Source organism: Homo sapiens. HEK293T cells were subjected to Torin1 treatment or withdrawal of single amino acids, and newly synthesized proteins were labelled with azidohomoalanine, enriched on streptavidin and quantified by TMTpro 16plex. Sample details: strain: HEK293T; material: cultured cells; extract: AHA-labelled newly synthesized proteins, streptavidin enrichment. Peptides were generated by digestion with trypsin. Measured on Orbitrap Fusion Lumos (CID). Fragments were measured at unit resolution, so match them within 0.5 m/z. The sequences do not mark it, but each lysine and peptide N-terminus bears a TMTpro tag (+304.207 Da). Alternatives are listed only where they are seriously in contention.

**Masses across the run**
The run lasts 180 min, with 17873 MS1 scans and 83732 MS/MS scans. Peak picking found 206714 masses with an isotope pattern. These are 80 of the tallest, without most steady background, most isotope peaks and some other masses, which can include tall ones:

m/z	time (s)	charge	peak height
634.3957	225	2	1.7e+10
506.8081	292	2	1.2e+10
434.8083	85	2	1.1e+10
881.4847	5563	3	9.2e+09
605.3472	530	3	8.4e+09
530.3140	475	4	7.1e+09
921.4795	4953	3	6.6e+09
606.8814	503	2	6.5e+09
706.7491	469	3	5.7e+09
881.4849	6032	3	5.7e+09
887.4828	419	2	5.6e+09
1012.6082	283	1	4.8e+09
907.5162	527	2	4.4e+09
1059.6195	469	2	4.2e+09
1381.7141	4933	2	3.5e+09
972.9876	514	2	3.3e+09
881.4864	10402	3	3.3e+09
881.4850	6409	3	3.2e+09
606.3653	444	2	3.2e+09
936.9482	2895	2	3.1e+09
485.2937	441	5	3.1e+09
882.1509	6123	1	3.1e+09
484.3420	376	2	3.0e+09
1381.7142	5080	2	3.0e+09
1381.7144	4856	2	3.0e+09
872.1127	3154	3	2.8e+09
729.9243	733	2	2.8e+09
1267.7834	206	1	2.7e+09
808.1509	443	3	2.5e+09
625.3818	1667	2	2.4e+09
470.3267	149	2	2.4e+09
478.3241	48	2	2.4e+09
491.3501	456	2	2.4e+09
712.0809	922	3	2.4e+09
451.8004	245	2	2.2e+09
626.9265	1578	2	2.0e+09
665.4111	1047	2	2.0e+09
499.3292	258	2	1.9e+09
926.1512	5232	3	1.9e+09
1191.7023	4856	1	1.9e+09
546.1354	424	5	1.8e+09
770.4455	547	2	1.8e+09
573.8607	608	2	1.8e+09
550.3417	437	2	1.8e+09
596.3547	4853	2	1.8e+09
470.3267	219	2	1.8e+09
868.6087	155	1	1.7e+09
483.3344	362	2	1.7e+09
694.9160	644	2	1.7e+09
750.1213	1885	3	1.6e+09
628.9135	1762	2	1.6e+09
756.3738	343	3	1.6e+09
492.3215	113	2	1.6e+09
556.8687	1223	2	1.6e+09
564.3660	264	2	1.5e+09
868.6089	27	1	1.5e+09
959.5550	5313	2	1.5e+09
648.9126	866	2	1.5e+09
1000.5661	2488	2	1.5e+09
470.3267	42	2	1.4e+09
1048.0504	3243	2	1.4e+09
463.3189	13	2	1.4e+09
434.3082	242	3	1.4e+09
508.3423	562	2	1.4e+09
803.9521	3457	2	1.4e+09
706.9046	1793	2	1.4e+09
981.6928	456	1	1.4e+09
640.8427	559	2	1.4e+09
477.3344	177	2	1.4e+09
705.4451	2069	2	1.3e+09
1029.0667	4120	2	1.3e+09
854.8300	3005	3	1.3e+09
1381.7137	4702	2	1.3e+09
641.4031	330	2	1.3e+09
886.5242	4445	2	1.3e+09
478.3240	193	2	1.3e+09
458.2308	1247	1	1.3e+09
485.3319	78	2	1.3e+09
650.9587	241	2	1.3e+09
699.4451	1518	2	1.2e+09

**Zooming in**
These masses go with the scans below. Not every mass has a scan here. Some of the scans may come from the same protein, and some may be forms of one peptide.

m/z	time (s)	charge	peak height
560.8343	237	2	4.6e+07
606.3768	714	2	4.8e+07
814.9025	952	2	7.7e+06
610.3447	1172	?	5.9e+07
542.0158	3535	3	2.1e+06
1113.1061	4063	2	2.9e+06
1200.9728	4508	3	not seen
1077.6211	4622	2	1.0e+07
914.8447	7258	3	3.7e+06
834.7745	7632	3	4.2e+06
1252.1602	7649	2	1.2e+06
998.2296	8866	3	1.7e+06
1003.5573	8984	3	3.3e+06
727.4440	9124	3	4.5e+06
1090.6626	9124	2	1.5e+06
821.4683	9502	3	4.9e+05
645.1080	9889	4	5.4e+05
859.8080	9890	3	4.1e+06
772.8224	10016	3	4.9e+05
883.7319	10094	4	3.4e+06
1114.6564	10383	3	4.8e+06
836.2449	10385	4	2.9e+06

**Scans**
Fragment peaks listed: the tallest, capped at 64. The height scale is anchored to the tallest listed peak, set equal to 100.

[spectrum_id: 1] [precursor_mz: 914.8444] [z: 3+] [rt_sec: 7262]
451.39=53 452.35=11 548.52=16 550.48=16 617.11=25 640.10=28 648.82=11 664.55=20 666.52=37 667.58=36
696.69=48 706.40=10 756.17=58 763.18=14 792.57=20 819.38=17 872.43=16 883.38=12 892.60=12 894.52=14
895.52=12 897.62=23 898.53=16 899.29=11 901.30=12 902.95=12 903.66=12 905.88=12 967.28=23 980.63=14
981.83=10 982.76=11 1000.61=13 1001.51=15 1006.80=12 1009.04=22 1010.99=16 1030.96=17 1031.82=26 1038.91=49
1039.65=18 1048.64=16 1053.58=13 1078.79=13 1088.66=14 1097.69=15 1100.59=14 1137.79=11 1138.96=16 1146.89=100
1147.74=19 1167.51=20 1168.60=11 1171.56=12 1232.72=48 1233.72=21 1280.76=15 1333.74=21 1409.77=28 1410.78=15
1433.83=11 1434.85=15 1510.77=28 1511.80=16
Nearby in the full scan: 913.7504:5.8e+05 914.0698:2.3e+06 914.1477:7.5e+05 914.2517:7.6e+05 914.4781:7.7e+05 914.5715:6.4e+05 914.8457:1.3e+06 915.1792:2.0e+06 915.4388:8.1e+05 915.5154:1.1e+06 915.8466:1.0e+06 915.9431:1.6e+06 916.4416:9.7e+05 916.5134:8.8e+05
Assignments:
| m/z | ion |
|---|---|
| 451.39 | y(1) |
| 550.48 | y(2) |
| 664.55 | y(3) |
| 792.57 | y(4) |
| 1232.72 | y(8) |
| 617.11 | y(8)(2+) |
| 1333.74 | y(9) |
| 1048.64 | b(7) |
| 648.82 | b(9)(2+) |
| 1409.77 | b(10) |
| 1510.77 | b(11) |
| 756.17 | b(11)(2+) |
| 1146.89 | b(18)(2+) |
| 696.69 | b(10)-H2O(2+) |
| 1233.72 | y(8)+i |
| 1410.78 | b(10)+i |
| 1511.80 | b(11)+i |
Sequence: FTPSPVDFTITPETLQNVK
Certainty: 99%
Alternatives: -
Source protein: Vacuolar protein sorting-associated protein 26C (VPS26C, O14972)

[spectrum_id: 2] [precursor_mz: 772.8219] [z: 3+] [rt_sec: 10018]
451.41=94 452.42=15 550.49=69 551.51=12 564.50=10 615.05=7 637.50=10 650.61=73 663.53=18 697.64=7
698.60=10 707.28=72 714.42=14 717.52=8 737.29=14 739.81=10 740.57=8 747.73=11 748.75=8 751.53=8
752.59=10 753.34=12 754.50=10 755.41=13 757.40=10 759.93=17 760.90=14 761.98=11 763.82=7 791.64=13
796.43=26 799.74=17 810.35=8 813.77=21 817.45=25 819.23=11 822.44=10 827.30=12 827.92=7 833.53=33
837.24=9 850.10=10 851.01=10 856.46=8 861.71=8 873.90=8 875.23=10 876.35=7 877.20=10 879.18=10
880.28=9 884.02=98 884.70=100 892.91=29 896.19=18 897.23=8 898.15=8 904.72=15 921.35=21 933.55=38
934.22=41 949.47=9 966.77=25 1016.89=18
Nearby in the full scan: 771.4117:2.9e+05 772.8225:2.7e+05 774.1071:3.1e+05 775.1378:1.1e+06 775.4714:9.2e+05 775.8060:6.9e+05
Assignments:
| m/z | ion |
|---|---|
| 451.41 | y(1) |
| 550.49 | y(2) |
| 663.53 | y(3) |
| 791.64 | y(4) |
| 904.72 | y(5) |
| 615.05 | b(9)(2+) |
| 650.61 | b(10)(2+) |
| 707.28 | b(11)(2+) |
| 763.82 | b(12)(2+) |
| 827.92 | b(13)(2+) |
| 884.02 | b(14)(2+) |
| 933.55 | b(15)(2+) |
| 452.42 | y(1)+i |
| 551.51 | y(2)+i |
Sequence: LAGLLDLNNAILQLVK
Certainty: 90%
Alternatives: -
Source protein: Estrogen-related receptor gamma (ESRRG, P62508)

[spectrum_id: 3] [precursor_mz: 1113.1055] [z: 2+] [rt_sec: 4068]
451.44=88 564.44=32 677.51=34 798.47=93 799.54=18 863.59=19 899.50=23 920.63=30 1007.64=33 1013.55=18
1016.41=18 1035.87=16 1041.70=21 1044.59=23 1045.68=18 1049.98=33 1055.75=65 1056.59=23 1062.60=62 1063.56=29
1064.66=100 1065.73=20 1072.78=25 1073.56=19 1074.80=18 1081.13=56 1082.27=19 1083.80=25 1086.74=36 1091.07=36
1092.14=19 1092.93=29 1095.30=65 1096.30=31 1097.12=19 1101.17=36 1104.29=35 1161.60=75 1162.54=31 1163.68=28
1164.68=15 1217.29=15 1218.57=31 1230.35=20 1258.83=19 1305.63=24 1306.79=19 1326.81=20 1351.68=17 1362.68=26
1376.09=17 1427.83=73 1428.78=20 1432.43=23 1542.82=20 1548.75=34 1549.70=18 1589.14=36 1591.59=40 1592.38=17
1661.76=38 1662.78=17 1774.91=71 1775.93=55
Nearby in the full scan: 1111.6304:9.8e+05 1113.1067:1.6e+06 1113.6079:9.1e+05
Assignments:
| m/z | ion |
|---|---|
| 451.44 | y(1) |
| 564.44 | y(2) |
| 677.51 | y(3) |
| 863.59 | y(4) |
| 920.63 | y(5) |
| 1007.64 | y(6) |
| 1064.66 | y(7) |
| 1163.68 | y(8) |
| 1326.81 | y(9) |
| 1427.83 | y(10) |
| 1542.82 | y(11) |
| 798.47 | b(5) |
| 899.50 | b(6) |
| 1062.60 | b(7) |
| 1161.60 | b(8) |
| 1218.57 | b(9) |
| 1305.63 | b(10) |
| 1362.68 | b(11) |
| 1548.75 | b(12) |
| 1661.76 | b(13) |
| 1774.91 | b(14) |
| 1044.59 | b(7)-H2O |
| 1104.29 | precursor-H2O(2+) |
| 799.54 | b(5)+i |
| 1045.68 | b(7)-H2O+i |
| 1063.56 | b(7)+i |
| 1065.73 | y(7)+i |
| 1162.54 | b(8)+i |
| 1164.68 | y(8)+i |
| 1306.79 | b(10)+i |
| 1428.78 | y(10)+i |
| 1549.70 | b(12)+i |
| 1662.78 | b(13)+i |
| 1775.93 | b(14)+i |
Sequence: GGTYDTYVGSGWLIK
Certainty: 99%
Alternatives: -
Source protein: Peptidyl-prolyl cis-trans isomerase FKBP10 (FKBP10, Q96AY3)

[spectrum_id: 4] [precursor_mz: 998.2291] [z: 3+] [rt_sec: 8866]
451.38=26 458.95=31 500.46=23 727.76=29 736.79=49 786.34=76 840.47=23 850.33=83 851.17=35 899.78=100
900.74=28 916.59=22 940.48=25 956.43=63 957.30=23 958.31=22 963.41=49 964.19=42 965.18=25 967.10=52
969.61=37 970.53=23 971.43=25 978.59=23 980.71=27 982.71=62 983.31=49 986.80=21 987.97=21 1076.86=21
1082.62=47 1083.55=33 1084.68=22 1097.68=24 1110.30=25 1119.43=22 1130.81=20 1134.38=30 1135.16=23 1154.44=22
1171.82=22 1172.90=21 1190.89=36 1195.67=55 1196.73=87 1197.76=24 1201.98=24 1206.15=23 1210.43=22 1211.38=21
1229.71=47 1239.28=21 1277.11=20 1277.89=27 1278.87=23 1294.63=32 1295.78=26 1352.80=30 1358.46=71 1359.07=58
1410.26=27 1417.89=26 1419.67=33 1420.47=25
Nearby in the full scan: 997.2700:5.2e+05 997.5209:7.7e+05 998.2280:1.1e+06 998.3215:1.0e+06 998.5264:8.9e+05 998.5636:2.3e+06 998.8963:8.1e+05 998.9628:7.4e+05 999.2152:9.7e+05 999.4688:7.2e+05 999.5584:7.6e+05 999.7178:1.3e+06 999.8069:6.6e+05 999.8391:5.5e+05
Assignments:
| m/z | ion |
|---|---|
| 840.47 | y(7) |
| 969.61 | y(8) |
| 1082.62 | y(9) |
| 1195.67 | y(10) |
| 1294.63 | y(11) |
| 500.46 | b(3)(2+) |
| 736.79 | b(8)(2+) |
| 786.34 | b(9)(2+) |
| 850.33 | b(10)(2+) |
| 899.78 | b(11)(2+) |
| 956.43 | b(12)(2+) |
| 1210.43 | b(16)(2+) |
| 1410.26 | b(20)(2+) |
| 940.48 | b(20)(3+) |
| 970.53 | y(8)+i |
| 1083.55 | y(9)+i |
Sequence: KFDVNTSAVQVLIEH[+15.9949]IGNLDR
Certainty: 70%
Alternatives: -
Source protein: Clathrin heavy chain 1 (CLTC, Q00610), if the peptide is right

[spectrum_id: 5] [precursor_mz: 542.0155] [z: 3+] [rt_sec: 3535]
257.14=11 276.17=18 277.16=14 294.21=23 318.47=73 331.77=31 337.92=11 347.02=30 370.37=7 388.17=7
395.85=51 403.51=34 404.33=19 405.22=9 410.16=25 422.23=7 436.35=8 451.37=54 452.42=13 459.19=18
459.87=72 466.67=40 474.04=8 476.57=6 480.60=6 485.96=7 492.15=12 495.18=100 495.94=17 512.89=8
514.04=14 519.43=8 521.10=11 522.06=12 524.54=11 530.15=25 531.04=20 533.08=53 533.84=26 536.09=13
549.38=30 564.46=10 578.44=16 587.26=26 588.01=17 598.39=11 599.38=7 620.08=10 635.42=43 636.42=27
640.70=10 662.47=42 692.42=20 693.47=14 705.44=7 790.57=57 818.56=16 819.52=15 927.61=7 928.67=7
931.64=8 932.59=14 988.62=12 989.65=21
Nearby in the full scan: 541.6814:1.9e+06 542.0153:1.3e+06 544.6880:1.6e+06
Assignments:
| m/z | ion |
|---|---|
| 451.37 | y(1) |
| 692.42 | y(3) |
| 347.02 | y(3)(2+) |
| 403.51 | y(4)(2+) |
| 459.87 | y(5)(2+) |
| 410.16 | b(5)(2+) |
| 932.59 | b(6) |
| 466.67 | b(6)(2+) |
| 587.26 | b(8)(2+) |
| 578.44 | b(8)-H2O(2+) |
| 536.09 | precursor-H2O(3+) |
| 452.42 | y(1)+i |
Sequence: SSNILILQK
Certainty: 45%
Alternatives: LSSLIIGPSK via the M+1 peak 20%
The evidence is split between these peptides.
Source protein: Mitogen-activated protein kinase kinase kinase 9 (MAP3K9, P80192), if the peptide is right

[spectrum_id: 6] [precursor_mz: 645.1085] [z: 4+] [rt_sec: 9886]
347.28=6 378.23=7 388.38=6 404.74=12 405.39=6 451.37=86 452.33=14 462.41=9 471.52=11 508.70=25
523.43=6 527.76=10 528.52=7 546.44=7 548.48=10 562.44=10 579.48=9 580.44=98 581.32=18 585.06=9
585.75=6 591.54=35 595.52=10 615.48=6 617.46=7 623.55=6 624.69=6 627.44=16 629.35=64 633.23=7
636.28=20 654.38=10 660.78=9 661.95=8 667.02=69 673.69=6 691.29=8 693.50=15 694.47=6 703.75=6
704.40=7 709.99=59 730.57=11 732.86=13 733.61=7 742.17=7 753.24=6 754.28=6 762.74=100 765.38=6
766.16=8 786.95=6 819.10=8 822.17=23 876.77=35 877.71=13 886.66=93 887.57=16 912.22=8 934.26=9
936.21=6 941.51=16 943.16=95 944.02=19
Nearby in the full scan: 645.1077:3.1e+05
Assignments:
| m/z | ion |
|---|---|
| 451.37 | y(1) |
| 580.44 | y(2) |
| 693.50 | y(3) |
| 762.74 | y(10)(2+) |
| 819.10 | y(11)(2+) |
| 876.77 | y(12)(2+) |
| 912.22 | y(13)(2+) |
| 523.43 | b(2) |
| 654.38 | b(3) |
| 941.51 | b(6) |
| 765.38 | b(11)(2+) |
| 822.17 | b(12)(2+) |
| 886.66 | b(13)(2+) |
| 943.16 | b(14)(2+) |
| 562.44 | y(2)-H2O |
| 934.26 | b(14)-H2O(2+) |
| 452.33 | y(1)+i |
| 581.32 | y(2)+i |
| 694.47 | y(3)+i |
Sequence: AFMTADLPNELIELLEK with a sodium ion in place of a proton (+21.982 Da) (unlocalised)
Certainty: 90%
Alternatives: -
Source protein: Clathrin heavy chain 1 (CLTC, Q00610) (or a close relative)

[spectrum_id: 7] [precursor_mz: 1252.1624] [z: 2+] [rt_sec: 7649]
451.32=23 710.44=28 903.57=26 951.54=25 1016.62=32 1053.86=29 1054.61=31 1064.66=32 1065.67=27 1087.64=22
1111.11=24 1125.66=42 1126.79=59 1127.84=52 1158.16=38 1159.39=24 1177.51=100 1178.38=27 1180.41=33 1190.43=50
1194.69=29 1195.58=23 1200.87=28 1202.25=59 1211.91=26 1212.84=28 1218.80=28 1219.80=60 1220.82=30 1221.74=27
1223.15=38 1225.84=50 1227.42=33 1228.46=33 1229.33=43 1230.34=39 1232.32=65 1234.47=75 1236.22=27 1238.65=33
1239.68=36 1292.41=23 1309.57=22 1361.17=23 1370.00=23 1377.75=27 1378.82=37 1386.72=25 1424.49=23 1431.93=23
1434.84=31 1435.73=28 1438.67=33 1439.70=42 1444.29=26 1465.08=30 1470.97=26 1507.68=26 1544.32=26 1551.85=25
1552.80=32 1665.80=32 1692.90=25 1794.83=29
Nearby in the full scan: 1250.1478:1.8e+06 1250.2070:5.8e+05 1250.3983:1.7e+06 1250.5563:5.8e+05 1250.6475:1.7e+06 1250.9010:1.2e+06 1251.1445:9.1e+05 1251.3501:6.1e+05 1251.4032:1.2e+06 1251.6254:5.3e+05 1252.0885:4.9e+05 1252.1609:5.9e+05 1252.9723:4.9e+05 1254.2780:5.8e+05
Assignments:
| m/z | ion |
|---|---|
| 451.32 | y(1) |
| 951.54 | y(5) |
| 1064.66 | y(6) |
| 1377.75 | y(9) |
| 710.44 | b(3) |
| 1125.66 | b(7) |
| 1238.65 | b(8) |
| 1309.57 | b(9) |
| 1438.67 | b(10) |
| 1551.85 | b(11) |
| 1065.67 | y(6)+i |
Sequence: FEETGQELAELLEEEK via the M+1 peak
Certainty: 65%
Alternatives: FEETGQ[+0.9840]ELAELLEEEK 15%
A deamidated peptide is hard to tell from a heavier isotope of the unmodified one.
Source protein: ADP-ribosylation factor-like protein 3 (ARL3, P36405), if the peptide is right

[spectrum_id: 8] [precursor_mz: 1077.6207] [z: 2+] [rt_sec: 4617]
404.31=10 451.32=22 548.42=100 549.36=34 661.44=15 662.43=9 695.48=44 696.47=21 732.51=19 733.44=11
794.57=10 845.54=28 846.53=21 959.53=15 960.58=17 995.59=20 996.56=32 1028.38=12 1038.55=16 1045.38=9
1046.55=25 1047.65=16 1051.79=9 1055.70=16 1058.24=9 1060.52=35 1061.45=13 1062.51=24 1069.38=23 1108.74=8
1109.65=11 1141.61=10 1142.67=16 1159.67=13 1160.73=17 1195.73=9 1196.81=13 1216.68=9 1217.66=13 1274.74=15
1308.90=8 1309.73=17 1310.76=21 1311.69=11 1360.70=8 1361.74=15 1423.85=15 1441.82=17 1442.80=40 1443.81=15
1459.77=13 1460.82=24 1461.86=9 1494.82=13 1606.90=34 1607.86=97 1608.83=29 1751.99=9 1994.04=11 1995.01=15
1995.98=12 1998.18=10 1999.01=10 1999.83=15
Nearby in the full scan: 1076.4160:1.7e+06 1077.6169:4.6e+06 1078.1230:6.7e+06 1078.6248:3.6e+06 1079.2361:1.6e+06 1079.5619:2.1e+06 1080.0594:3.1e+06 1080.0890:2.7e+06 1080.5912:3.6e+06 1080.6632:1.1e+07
Assignments:
| m/z | ion |
|---|---|
| 451.32 | y(1) |
| 548.42 | y(2) |
| 695.48 | y(3) |
| 794.57 | y(4) |
| 995.59 | y(7) |
| 1108.74 | y(8) |
| 1195.73 | y(9) |
| 1309.73 | y(10) |
| 404.31 | b(1) |
| 661.44 | b(3) |
| 732.51 | b(4) |
| 845.54 | b(5) |
| 959.53 | b(6) |
| 1046.55 | b(7) |
| 1159.67 | b(8) |
| 1216.68 | b(9) |
| 1360.70 | b(11) |
| 1459.77 | b(12) |
| 1606.90 | b(13) |
| 1141.61 | b(8)-H2O |
| 1142.67 | b(8)-NH3 |
| 1441.82 | b(12)-H2O |
| 1442.80 | b(12)-NH3 |
| 549.36 | y(2)+i |
| 696.47 | y(3)+i |
| 733.44 | b(4)+i |
| 1047.65 | b(7)+i |
| 1443.81 | b(12)-NH3+i |
Sequence: VQEAINSLGGSVFPK
Certainty: 99%
Alternatives: -
Source protein: Translation initiation factor eIF2 assembly protein (CDC123, O75794)

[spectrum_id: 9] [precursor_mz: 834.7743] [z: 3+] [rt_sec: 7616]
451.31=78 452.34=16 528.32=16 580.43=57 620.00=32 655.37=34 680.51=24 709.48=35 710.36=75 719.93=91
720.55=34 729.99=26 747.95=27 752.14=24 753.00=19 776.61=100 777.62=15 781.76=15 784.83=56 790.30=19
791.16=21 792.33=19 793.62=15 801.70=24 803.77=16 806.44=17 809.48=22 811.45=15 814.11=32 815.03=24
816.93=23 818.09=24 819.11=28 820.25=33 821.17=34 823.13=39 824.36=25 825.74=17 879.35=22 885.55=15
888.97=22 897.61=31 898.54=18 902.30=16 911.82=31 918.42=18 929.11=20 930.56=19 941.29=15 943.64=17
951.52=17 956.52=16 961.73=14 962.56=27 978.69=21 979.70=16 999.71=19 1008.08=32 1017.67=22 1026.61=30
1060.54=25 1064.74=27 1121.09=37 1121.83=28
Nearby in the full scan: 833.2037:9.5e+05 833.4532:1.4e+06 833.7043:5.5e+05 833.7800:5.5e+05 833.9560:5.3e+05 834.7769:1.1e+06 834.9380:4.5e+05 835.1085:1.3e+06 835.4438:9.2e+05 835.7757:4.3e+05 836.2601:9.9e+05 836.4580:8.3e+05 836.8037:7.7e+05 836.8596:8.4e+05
Assignments:
| m/z | ion |
|---|---|
| 451.31 | y(1) |
| 580.43 | y(2) |
| 709.48 | y(3) |
| 951.52 | y(5) |
| 1064.74 | y(6) |
| 818.09 | y(11)(2+) |
| 961.73 | y(14)(2+) |
| 710.36 | b(3) |
| 811.45 | b(4) |
| 620.00 | b(8)(2+) |
| 655.37 | b(9)(2+) |
| 719.93 | b(10)(2+) |
| 776.61 | b(11)(2+) |
Sequence: FEETGQELAELLEEEK
Certainty: 99%
Alternatives: -
Source protein: ADP-ribosylation factor-like protein 3 (ARL3, P36405)

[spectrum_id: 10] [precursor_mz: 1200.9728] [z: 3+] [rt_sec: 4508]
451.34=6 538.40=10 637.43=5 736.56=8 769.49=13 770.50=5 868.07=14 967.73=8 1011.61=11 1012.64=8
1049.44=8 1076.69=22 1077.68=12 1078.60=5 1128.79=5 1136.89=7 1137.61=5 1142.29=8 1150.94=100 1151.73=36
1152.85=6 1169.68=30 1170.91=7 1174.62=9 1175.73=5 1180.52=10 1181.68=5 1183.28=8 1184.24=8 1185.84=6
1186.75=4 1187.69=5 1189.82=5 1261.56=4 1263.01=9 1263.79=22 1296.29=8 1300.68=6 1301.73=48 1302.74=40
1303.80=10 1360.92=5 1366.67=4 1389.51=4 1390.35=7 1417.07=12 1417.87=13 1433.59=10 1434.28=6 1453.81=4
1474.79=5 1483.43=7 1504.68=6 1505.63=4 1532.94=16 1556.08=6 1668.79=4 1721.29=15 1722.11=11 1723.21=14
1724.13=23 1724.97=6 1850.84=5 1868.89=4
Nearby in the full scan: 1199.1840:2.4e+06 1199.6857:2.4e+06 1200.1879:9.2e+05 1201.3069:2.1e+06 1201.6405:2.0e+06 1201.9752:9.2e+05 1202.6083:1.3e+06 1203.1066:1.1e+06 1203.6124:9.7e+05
Assignments:
| m/z | ion |
|---|---|
| 451.34 | y(1) |
| 538.40 | y(2) |
| 637.43 | y(3) |
| 736.56 | y(4) |
| 1076.69 | y(7) |
| 1301.73 | y(9) |
| 967.73 | y(12)(2+) |
| 1049.44 | y(13)(2+) |
| 1417.07 | y(19)(2+) |
| 1556.08 | y(21)(2+) |
| 769.49 | b(3) |
| 1011.61 | b(5) |
| 1174.62 | b(6) |
| 1261.56 | b(7) |
| 1504.68 | b(9) |
| 1150.94 | b(13)(2+) |
| 1263.01 | b(15)(2+) |
| 1433.59 | b(18)(2+) |
| 1187.69 | y(8)-NH3 |
| 1850.84 | b(12)-NH3 |
| 770.50 | b(3)+i |
| 1012.64 | b(5)+i |
| 1077.68 | y(7)+i |
| 1175.73 | b(6)+i |
| 1302.74 | y(9)+i |
| 1505.63 | b(9)+i |
Sequence: WYDLEYSNEYSLKPQPQDVVSK
Certainty: 99%
Alternatives: -
Source protein: CCAAT/enhancer-binding protein zeta (CEBPZ, Q03701)

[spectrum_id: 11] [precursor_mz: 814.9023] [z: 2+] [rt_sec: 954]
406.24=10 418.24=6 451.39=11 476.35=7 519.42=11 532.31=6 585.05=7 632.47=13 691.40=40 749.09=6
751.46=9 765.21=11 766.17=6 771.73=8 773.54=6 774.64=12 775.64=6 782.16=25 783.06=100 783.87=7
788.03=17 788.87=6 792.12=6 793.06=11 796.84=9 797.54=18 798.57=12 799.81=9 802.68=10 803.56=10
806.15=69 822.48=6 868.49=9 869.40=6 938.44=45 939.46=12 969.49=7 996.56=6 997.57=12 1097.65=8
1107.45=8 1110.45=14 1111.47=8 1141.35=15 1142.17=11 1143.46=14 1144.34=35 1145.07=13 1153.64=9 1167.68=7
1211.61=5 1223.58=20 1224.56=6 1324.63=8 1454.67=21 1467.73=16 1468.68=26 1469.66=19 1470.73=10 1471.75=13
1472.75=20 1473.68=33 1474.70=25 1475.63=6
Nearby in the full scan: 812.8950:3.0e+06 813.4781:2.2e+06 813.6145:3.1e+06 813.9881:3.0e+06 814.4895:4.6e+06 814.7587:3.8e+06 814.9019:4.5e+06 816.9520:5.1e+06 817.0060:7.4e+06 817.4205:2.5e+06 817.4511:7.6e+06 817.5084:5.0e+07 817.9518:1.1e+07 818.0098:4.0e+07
Assignments:
| m/z | ion |
|---|---|
| 418.24 | y(3) |
| 532.31 | y(4) |
| 938.44 | y(7) |
| 1110.45 | y(9) |
| 1223.58 | y(10) |
| 406.24 | b(1) |
| 519.42 | b(2) |
| 691.40 | b(4) |
| 822.48 | b(5) |
| 969.49 | b(6) |
| 1097.65 | b(7) |
| 1211.61 | b(8) |
| 1454.67 | b(10) |
| 806.15 | precursor-H2O(2+) |
| 939.46 | y(7)+i |
| 1111.47 | y(9)+i |
| 1224.56 | y(10)+i |
Sequence: TIGDMFQNQDR
Certainty: 99%
Alternatives: -
Source protein: Peptidyl-prolyl cis-trans isomerase FKBP10 (FKBP10, Q96AY3)

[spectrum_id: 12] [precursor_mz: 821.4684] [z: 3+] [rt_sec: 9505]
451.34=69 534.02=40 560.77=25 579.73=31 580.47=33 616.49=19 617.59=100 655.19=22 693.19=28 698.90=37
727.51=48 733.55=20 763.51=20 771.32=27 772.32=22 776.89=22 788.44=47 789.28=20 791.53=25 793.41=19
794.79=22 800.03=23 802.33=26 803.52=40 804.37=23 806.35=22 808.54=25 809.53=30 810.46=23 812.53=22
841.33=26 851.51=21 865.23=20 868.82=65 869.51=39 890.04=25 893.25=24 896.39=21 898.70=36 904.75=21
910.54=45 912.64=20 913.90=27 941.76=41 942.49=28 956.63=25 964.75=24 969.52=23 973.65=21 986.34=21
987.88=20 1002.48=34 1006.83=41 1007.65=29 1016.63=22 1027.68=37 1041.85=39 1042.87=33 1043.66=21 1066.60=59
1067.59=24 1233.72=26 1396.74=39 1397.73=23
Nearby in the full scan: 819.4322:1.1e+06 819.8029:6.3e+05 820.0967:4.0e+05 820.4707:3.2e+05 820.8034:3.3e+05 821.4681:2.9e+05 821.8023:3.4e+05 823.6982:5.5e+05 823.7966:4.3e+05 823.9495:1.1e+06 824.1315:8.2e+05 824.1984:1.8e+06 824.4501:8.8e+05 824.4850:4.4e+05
Assignments:
| m/z | ion |
|---|---|
| 451.34 | y(1) |
| 580.47 | y(2) |
| 727.51 | y(3) |
| 969.52 | y(5) |
| 1066.60 | y(6) |
| 534.02 | y(6)(2+) |
| 776.89 | y(10)(2+) |
| 763.51 | b(4) |
| 910.54 | b(5) |
| 560.77 | b(7)(2+) |
| 1233.72 | b(8) |
| 617.59 | b(8)(2+) |
| 1396.74 | b(9) |
| 698.90 | b(9)(2+) |
| 868.82 | b(12)(2+) |
| 1006.83 | b(14)(2+) |
| 1067.59 | y(6)+i |
| 1397.73 | b(9)+i |
Sequence: EMVVFPLLYPEIFEK
Certainty: 99%
Alternatives: -
Source protein: ATPase family AAA domain-containing protein 2B (ATAD2B, Q9ULI0)

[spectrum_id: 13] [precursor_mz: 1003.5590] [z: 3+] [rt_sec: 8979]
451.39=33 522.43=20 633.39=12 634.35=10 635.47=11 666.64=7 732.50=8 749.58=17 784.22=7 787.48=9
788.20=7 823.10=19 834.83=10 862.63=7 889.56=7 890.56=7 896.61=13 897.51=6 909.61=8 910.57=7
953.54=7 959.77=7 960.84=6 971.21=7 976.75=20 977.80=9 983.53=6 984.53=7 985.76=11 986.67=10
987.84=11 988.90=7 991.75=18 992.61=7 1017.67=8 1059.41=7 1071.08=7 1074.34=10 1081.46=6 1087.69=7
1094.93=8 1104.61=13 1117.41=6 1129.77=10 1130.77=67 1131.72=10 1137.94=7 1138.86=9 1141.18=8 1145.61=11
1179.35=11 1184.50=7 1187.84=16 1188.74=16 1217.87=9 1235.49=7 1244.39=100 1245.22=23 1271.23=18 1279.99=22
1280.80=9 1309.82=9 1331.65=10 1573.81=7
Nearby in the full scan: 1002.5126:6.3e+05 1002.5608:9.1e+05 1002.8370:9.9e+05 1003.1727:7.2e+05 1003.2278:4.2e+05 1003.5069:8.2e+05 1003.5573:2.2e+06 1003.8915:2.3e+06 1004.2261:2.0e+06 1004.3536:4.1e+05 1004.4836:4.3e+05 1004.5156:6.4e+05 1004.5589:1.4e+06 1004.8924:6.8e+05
Assignments:
| m/z | ion |
|---|---|
| 451.39 | y(1) |
| 522.43 | y(2) |
| 635.47 | y(3) |
| 749.58 | y(4) |
| 862.63 | y(5) |
| 976.75 | y(6) |
| 1104.61 | y(7) |
| 1217.87 | y(8) |
| 1117.41 | y(17)(2+) |
| 889.56 | b(6) |
| 1017.67 | b(7) |
| 1145.61 | b(8) |
| 1331.65 | b(10) |
| 1573.81 | b(12) |
| 787.48 | b(12)(2+) |
| 823.10 | b(13)(2+) |
| 896.61 | b(14)(2+) |
| 1074.34 | b(17)(2+) |
| 1130.77 | b(18)(2+) |
| 1187.84 | b(19)(2+) |
| 1244.39 | b(20)(2+) |
| 732.50 | y(4)-NH3 |
| 1087.69 | y(7)-NH3 |
| 987.84 | y(15)-H2O(2+) |
| 633.39 | a(4) |
| 1279.99 | b(21)(2+) or y(20)-H2O(2+) |
| 977.80 | y(6)+i |
Sequence: GAIDDLQQGELEAFIQNLNLAK
Certainty: 99%
Alternatives: -
Source protein: CCAAT/enhancer-binding protein zeta (CEBPZ, Q03701)

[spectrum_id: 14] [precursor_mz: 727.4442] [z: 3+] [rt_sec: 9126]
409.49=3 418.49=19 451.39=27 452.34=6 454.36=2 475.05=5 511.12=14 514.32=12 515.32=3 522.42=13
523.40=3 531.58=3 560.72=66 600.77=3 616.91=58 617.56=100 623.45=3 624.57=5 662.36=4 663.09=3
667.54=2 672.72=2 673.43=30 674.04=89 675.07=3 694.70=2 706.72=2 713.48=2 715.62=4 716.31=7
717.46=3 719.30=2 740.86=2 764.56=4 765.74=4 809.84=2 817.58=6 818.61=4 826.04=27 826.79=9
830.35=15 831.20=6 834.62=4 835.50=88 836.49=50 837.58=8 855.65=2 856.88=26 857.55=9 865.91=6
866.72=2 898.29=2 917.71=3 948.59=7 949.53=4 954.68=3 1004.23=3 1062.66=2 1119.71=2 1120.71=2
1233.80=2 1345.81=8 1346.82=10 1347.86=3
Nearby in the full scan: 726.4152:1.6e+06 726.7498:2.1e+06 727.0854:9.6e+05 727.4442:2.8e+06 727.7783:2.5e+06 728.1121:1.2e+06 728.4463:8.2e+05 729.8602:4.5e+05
Assignments:
| m/z | ion |
|---|---|
| 451.39 | y(1) |
| 522.42 | y(2) |
| 623.45 | y(3) |
| 835.50 | y(5) |
| 418.49 | y(5)(2+) |
| 948.59 | y(6) |
| 531.58 | y(7)(2+) |
| 511.12 | b(6)(2+) |
| 1119.71 | b(7) |
| 560.72 | b(7)(2+) |
| 616.91 | b(8)(2+) |
| 1345.81 | b(9) |
| 673.43 | b(9)(2+) |
| 830.35 | b(12)(2+) |
| 817.58 | y(5)-H2O |
| 856.88 | b(13)-H2O(2+) or b(13)-NH3(2+) |
| 452.34 | y(1)+i |
| 836.49 | y(5)+i |
| 949.53 | y(6)+i |
Sequence: VFNELLVLLPDTAK
Certainty: 90%
Alternatives: -
Source protein: E3 ubiquitin-protein ligase ZNF598 (ZNF598, Q86UK7)

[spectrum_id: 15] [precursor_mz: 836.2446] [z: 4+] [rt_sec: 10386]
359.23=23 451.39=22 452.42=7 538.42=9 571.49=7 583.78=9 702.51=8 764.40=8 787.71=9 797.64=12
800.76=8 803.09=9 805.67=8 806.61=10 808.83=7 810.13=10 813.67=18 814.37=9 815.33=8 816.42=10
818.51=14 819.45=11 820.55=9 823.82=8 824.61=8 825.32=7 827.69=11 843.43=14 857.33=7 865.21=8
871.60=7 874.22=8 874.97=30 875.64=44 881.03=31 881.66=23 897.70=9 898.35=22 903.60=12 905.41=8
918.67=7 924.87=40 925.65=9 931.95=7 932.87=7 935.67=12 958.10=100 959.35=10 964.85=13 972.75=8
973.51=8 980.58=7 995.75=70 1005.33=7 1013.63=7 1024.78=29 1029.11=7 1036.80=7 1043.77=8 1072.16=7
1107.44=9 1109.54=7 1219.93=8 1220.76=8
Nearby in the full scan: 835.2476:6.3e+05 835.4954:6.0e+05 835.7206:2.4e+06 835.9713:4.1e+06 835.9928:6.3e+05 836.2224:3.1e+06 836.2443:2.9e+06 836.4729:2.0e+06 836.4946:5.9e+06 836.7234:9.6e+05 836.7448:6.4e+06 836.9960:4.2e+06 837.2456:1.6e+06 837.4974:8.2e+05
Assignments:
| m/z | ion |
|---|---|
| 359.23 | y(3) |
| 571.49 | y(5) |
| 702.51 | y(6) |
| 1043.77 | y(9) |
| 797.64 | y(14)(2+) |
| 1013.63 | y(15)(2+) |
| 764.40 | b(4) |
| 874.97 | b(9)(2+) |
| 1036.80 | b(12)(2+) |
Sequence: AIQFYLEFKPLLLNDLLMVLSPR
Certainty: 90%
Alternatives: -
Source protein: Clathrin heavy chain 1 (CLTC, Q00610)

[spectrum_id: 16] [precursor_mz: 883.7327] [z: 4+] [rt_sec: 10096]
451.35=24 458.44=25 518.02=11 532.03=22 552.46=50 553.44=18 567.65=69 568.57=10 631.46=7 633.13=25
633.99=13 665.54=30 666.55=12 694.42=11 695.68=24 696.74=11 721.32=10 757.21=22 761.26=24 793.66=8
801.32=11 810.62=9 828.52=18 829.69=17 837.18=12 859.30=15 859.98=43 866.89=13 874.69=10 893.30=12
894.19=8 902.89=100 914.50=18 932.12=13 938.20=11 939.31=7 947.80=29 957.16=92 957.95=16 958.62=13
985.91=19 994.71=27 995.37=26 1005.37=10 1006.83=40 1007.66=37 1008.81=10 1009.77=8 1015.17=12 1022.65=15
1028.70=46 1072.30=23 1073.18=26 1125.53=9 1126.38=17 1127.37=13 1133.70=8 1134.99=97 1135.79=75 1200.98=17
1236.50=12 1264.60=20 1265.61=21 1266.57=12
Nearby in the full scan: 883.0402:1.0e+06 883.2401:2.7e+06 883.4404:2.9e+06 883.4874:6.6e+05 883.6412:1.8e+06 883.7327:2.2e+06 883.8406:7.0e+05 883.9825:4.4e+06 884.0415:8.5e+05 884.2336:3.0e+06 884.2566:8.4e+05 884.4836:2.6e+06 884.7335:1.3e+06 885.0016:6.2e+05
Assignments:
| m/z | ion |
|---|---|
| 451.35 | y(1) |
| 552.46 | y(2) |
| 665.54 | y(3) |
| 828.52 | y(4) |
| 695.68 | y(6)(2+) |
| 874.69 | y(9)(2+) |
| 1134.99 | y(13)(2+) |
| 458.44 | b(5)(2+) |
| 532.03 | b(6)(2+) |
| 1133.70 | b(7) |
| 567.65 | b(7)(2+) |
| 1264.60 | b(8) |
| 633.13 | b(8)(2+) |
| 893.30 | b(12)(2+) |
| 957.16 | b(13)(2+) |
| 1006.83 | b(14)(2+) |
| 1072.30 | b(15)(2+) |
| 810.62 | y(8)(2+) or y(4)-H2O |
| 553.44 | y(2)+i |
| 666.55 | y(3)+i |
Sequence: HNIMDFAMPYFIQVMKEYLTK
Certainty: 99%
Alternatives: -
Source protein: Clathrin heavy chain 1 (CLTC, Q00610)

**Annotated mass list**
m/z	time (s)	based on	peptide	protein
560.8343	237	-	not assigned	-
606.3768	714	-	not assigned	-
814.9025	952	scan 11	TIGDMFQNQDR	FKBP10
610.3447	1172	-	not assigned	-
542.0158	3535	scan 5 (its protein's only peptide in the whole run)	SSNILILQK (only a guess)	MAP3K9, if the peptide is right (rests on one peptide)
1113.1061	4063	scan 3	GGTYDTYVGSGWLIK	FKBP10
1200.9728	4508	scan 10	WYDLEYSNEYSLKPQPQDVVSK	CEBPZ
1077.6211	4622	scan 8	VQEAINSLGGSVFPK	CDC123
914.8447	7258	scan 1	FTPSPVDFTITPETLQNVK	VPS26C
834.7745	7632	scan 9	FEETGQELAELLEEEK	ARL3
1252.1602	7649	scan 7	FEETGQELAELLEEEK via the M+1 peak (uncertain)	ARL3, if the peptide is right
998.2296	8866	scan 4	KFDVNTSAVQVLIEH[+15.9949]IGNLDR (uncertain)	CLTC, if the peptide is right
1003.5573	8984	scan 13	GAIDDLQQGELEAFIQNLNLAK	CEBPZ
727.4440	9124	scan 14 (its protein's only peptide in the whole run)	VFNELLVLLPDTAK	ZNF598 (rests on one peptide)
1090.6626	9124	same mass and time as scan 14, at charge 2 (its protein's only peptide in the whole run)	VFNELLVLLPDTAK	ZNF598 (rests on one peptide)
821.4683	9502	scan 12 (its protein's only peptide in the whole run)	EMVVFPLLYPEIFEK	ATAD2B (rests on one peptide)
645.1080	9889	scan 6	AFMTADLPNELIELLEK with a sodium ion in place of a proton (+21.982 Da) (unlocalised)	CLTC (or a close relative)
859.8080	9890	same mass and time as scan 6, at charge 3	AFMTADLPNELIELLEK and a sodium ion in place of a proton (+21.982 Da), position not fixed by the fragments	CLTC (or a close relative)
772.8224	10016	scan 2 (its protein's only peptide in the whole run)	LAGLLDLNNAILQLVK	ESRRG (rests on one peptide)
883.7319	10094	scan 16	HNIMDFAMPYFIQVMKEYLTK	CLTC
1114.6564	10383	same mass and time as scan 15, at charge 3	AIQFYLEFKPLLLNDLLMVLSPR	CLTC
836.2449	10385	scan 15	AIQFYLEFKPLLLNDLLMVLSPR	CLTC

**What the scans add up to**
- Scans 3 and 11: 2 peptides of Peptidyl-prolyl cis-trans isomerase FKBP10 (FKBP10, Q96AY3). These scans cover residues 198-212 and 546-556 of its 582 residues.
- Scans 6, 15 and 16: 3 peptides of Clathrin heavy chain 1 (CLTC, Q00610). These scans cover residues 994-1010, 1407-1429 and 1589-1609 of its 1675 residues. 1 of the peptides could also come from a close relative. Scan 4 may belong here too.
- Scans 10 and 13: 2 peptides of CCAAT/enhancer-binding protein zeta (CEBPZ, Q03701). These scans cover residues 74-95 and 183-204 of its 1054 residues.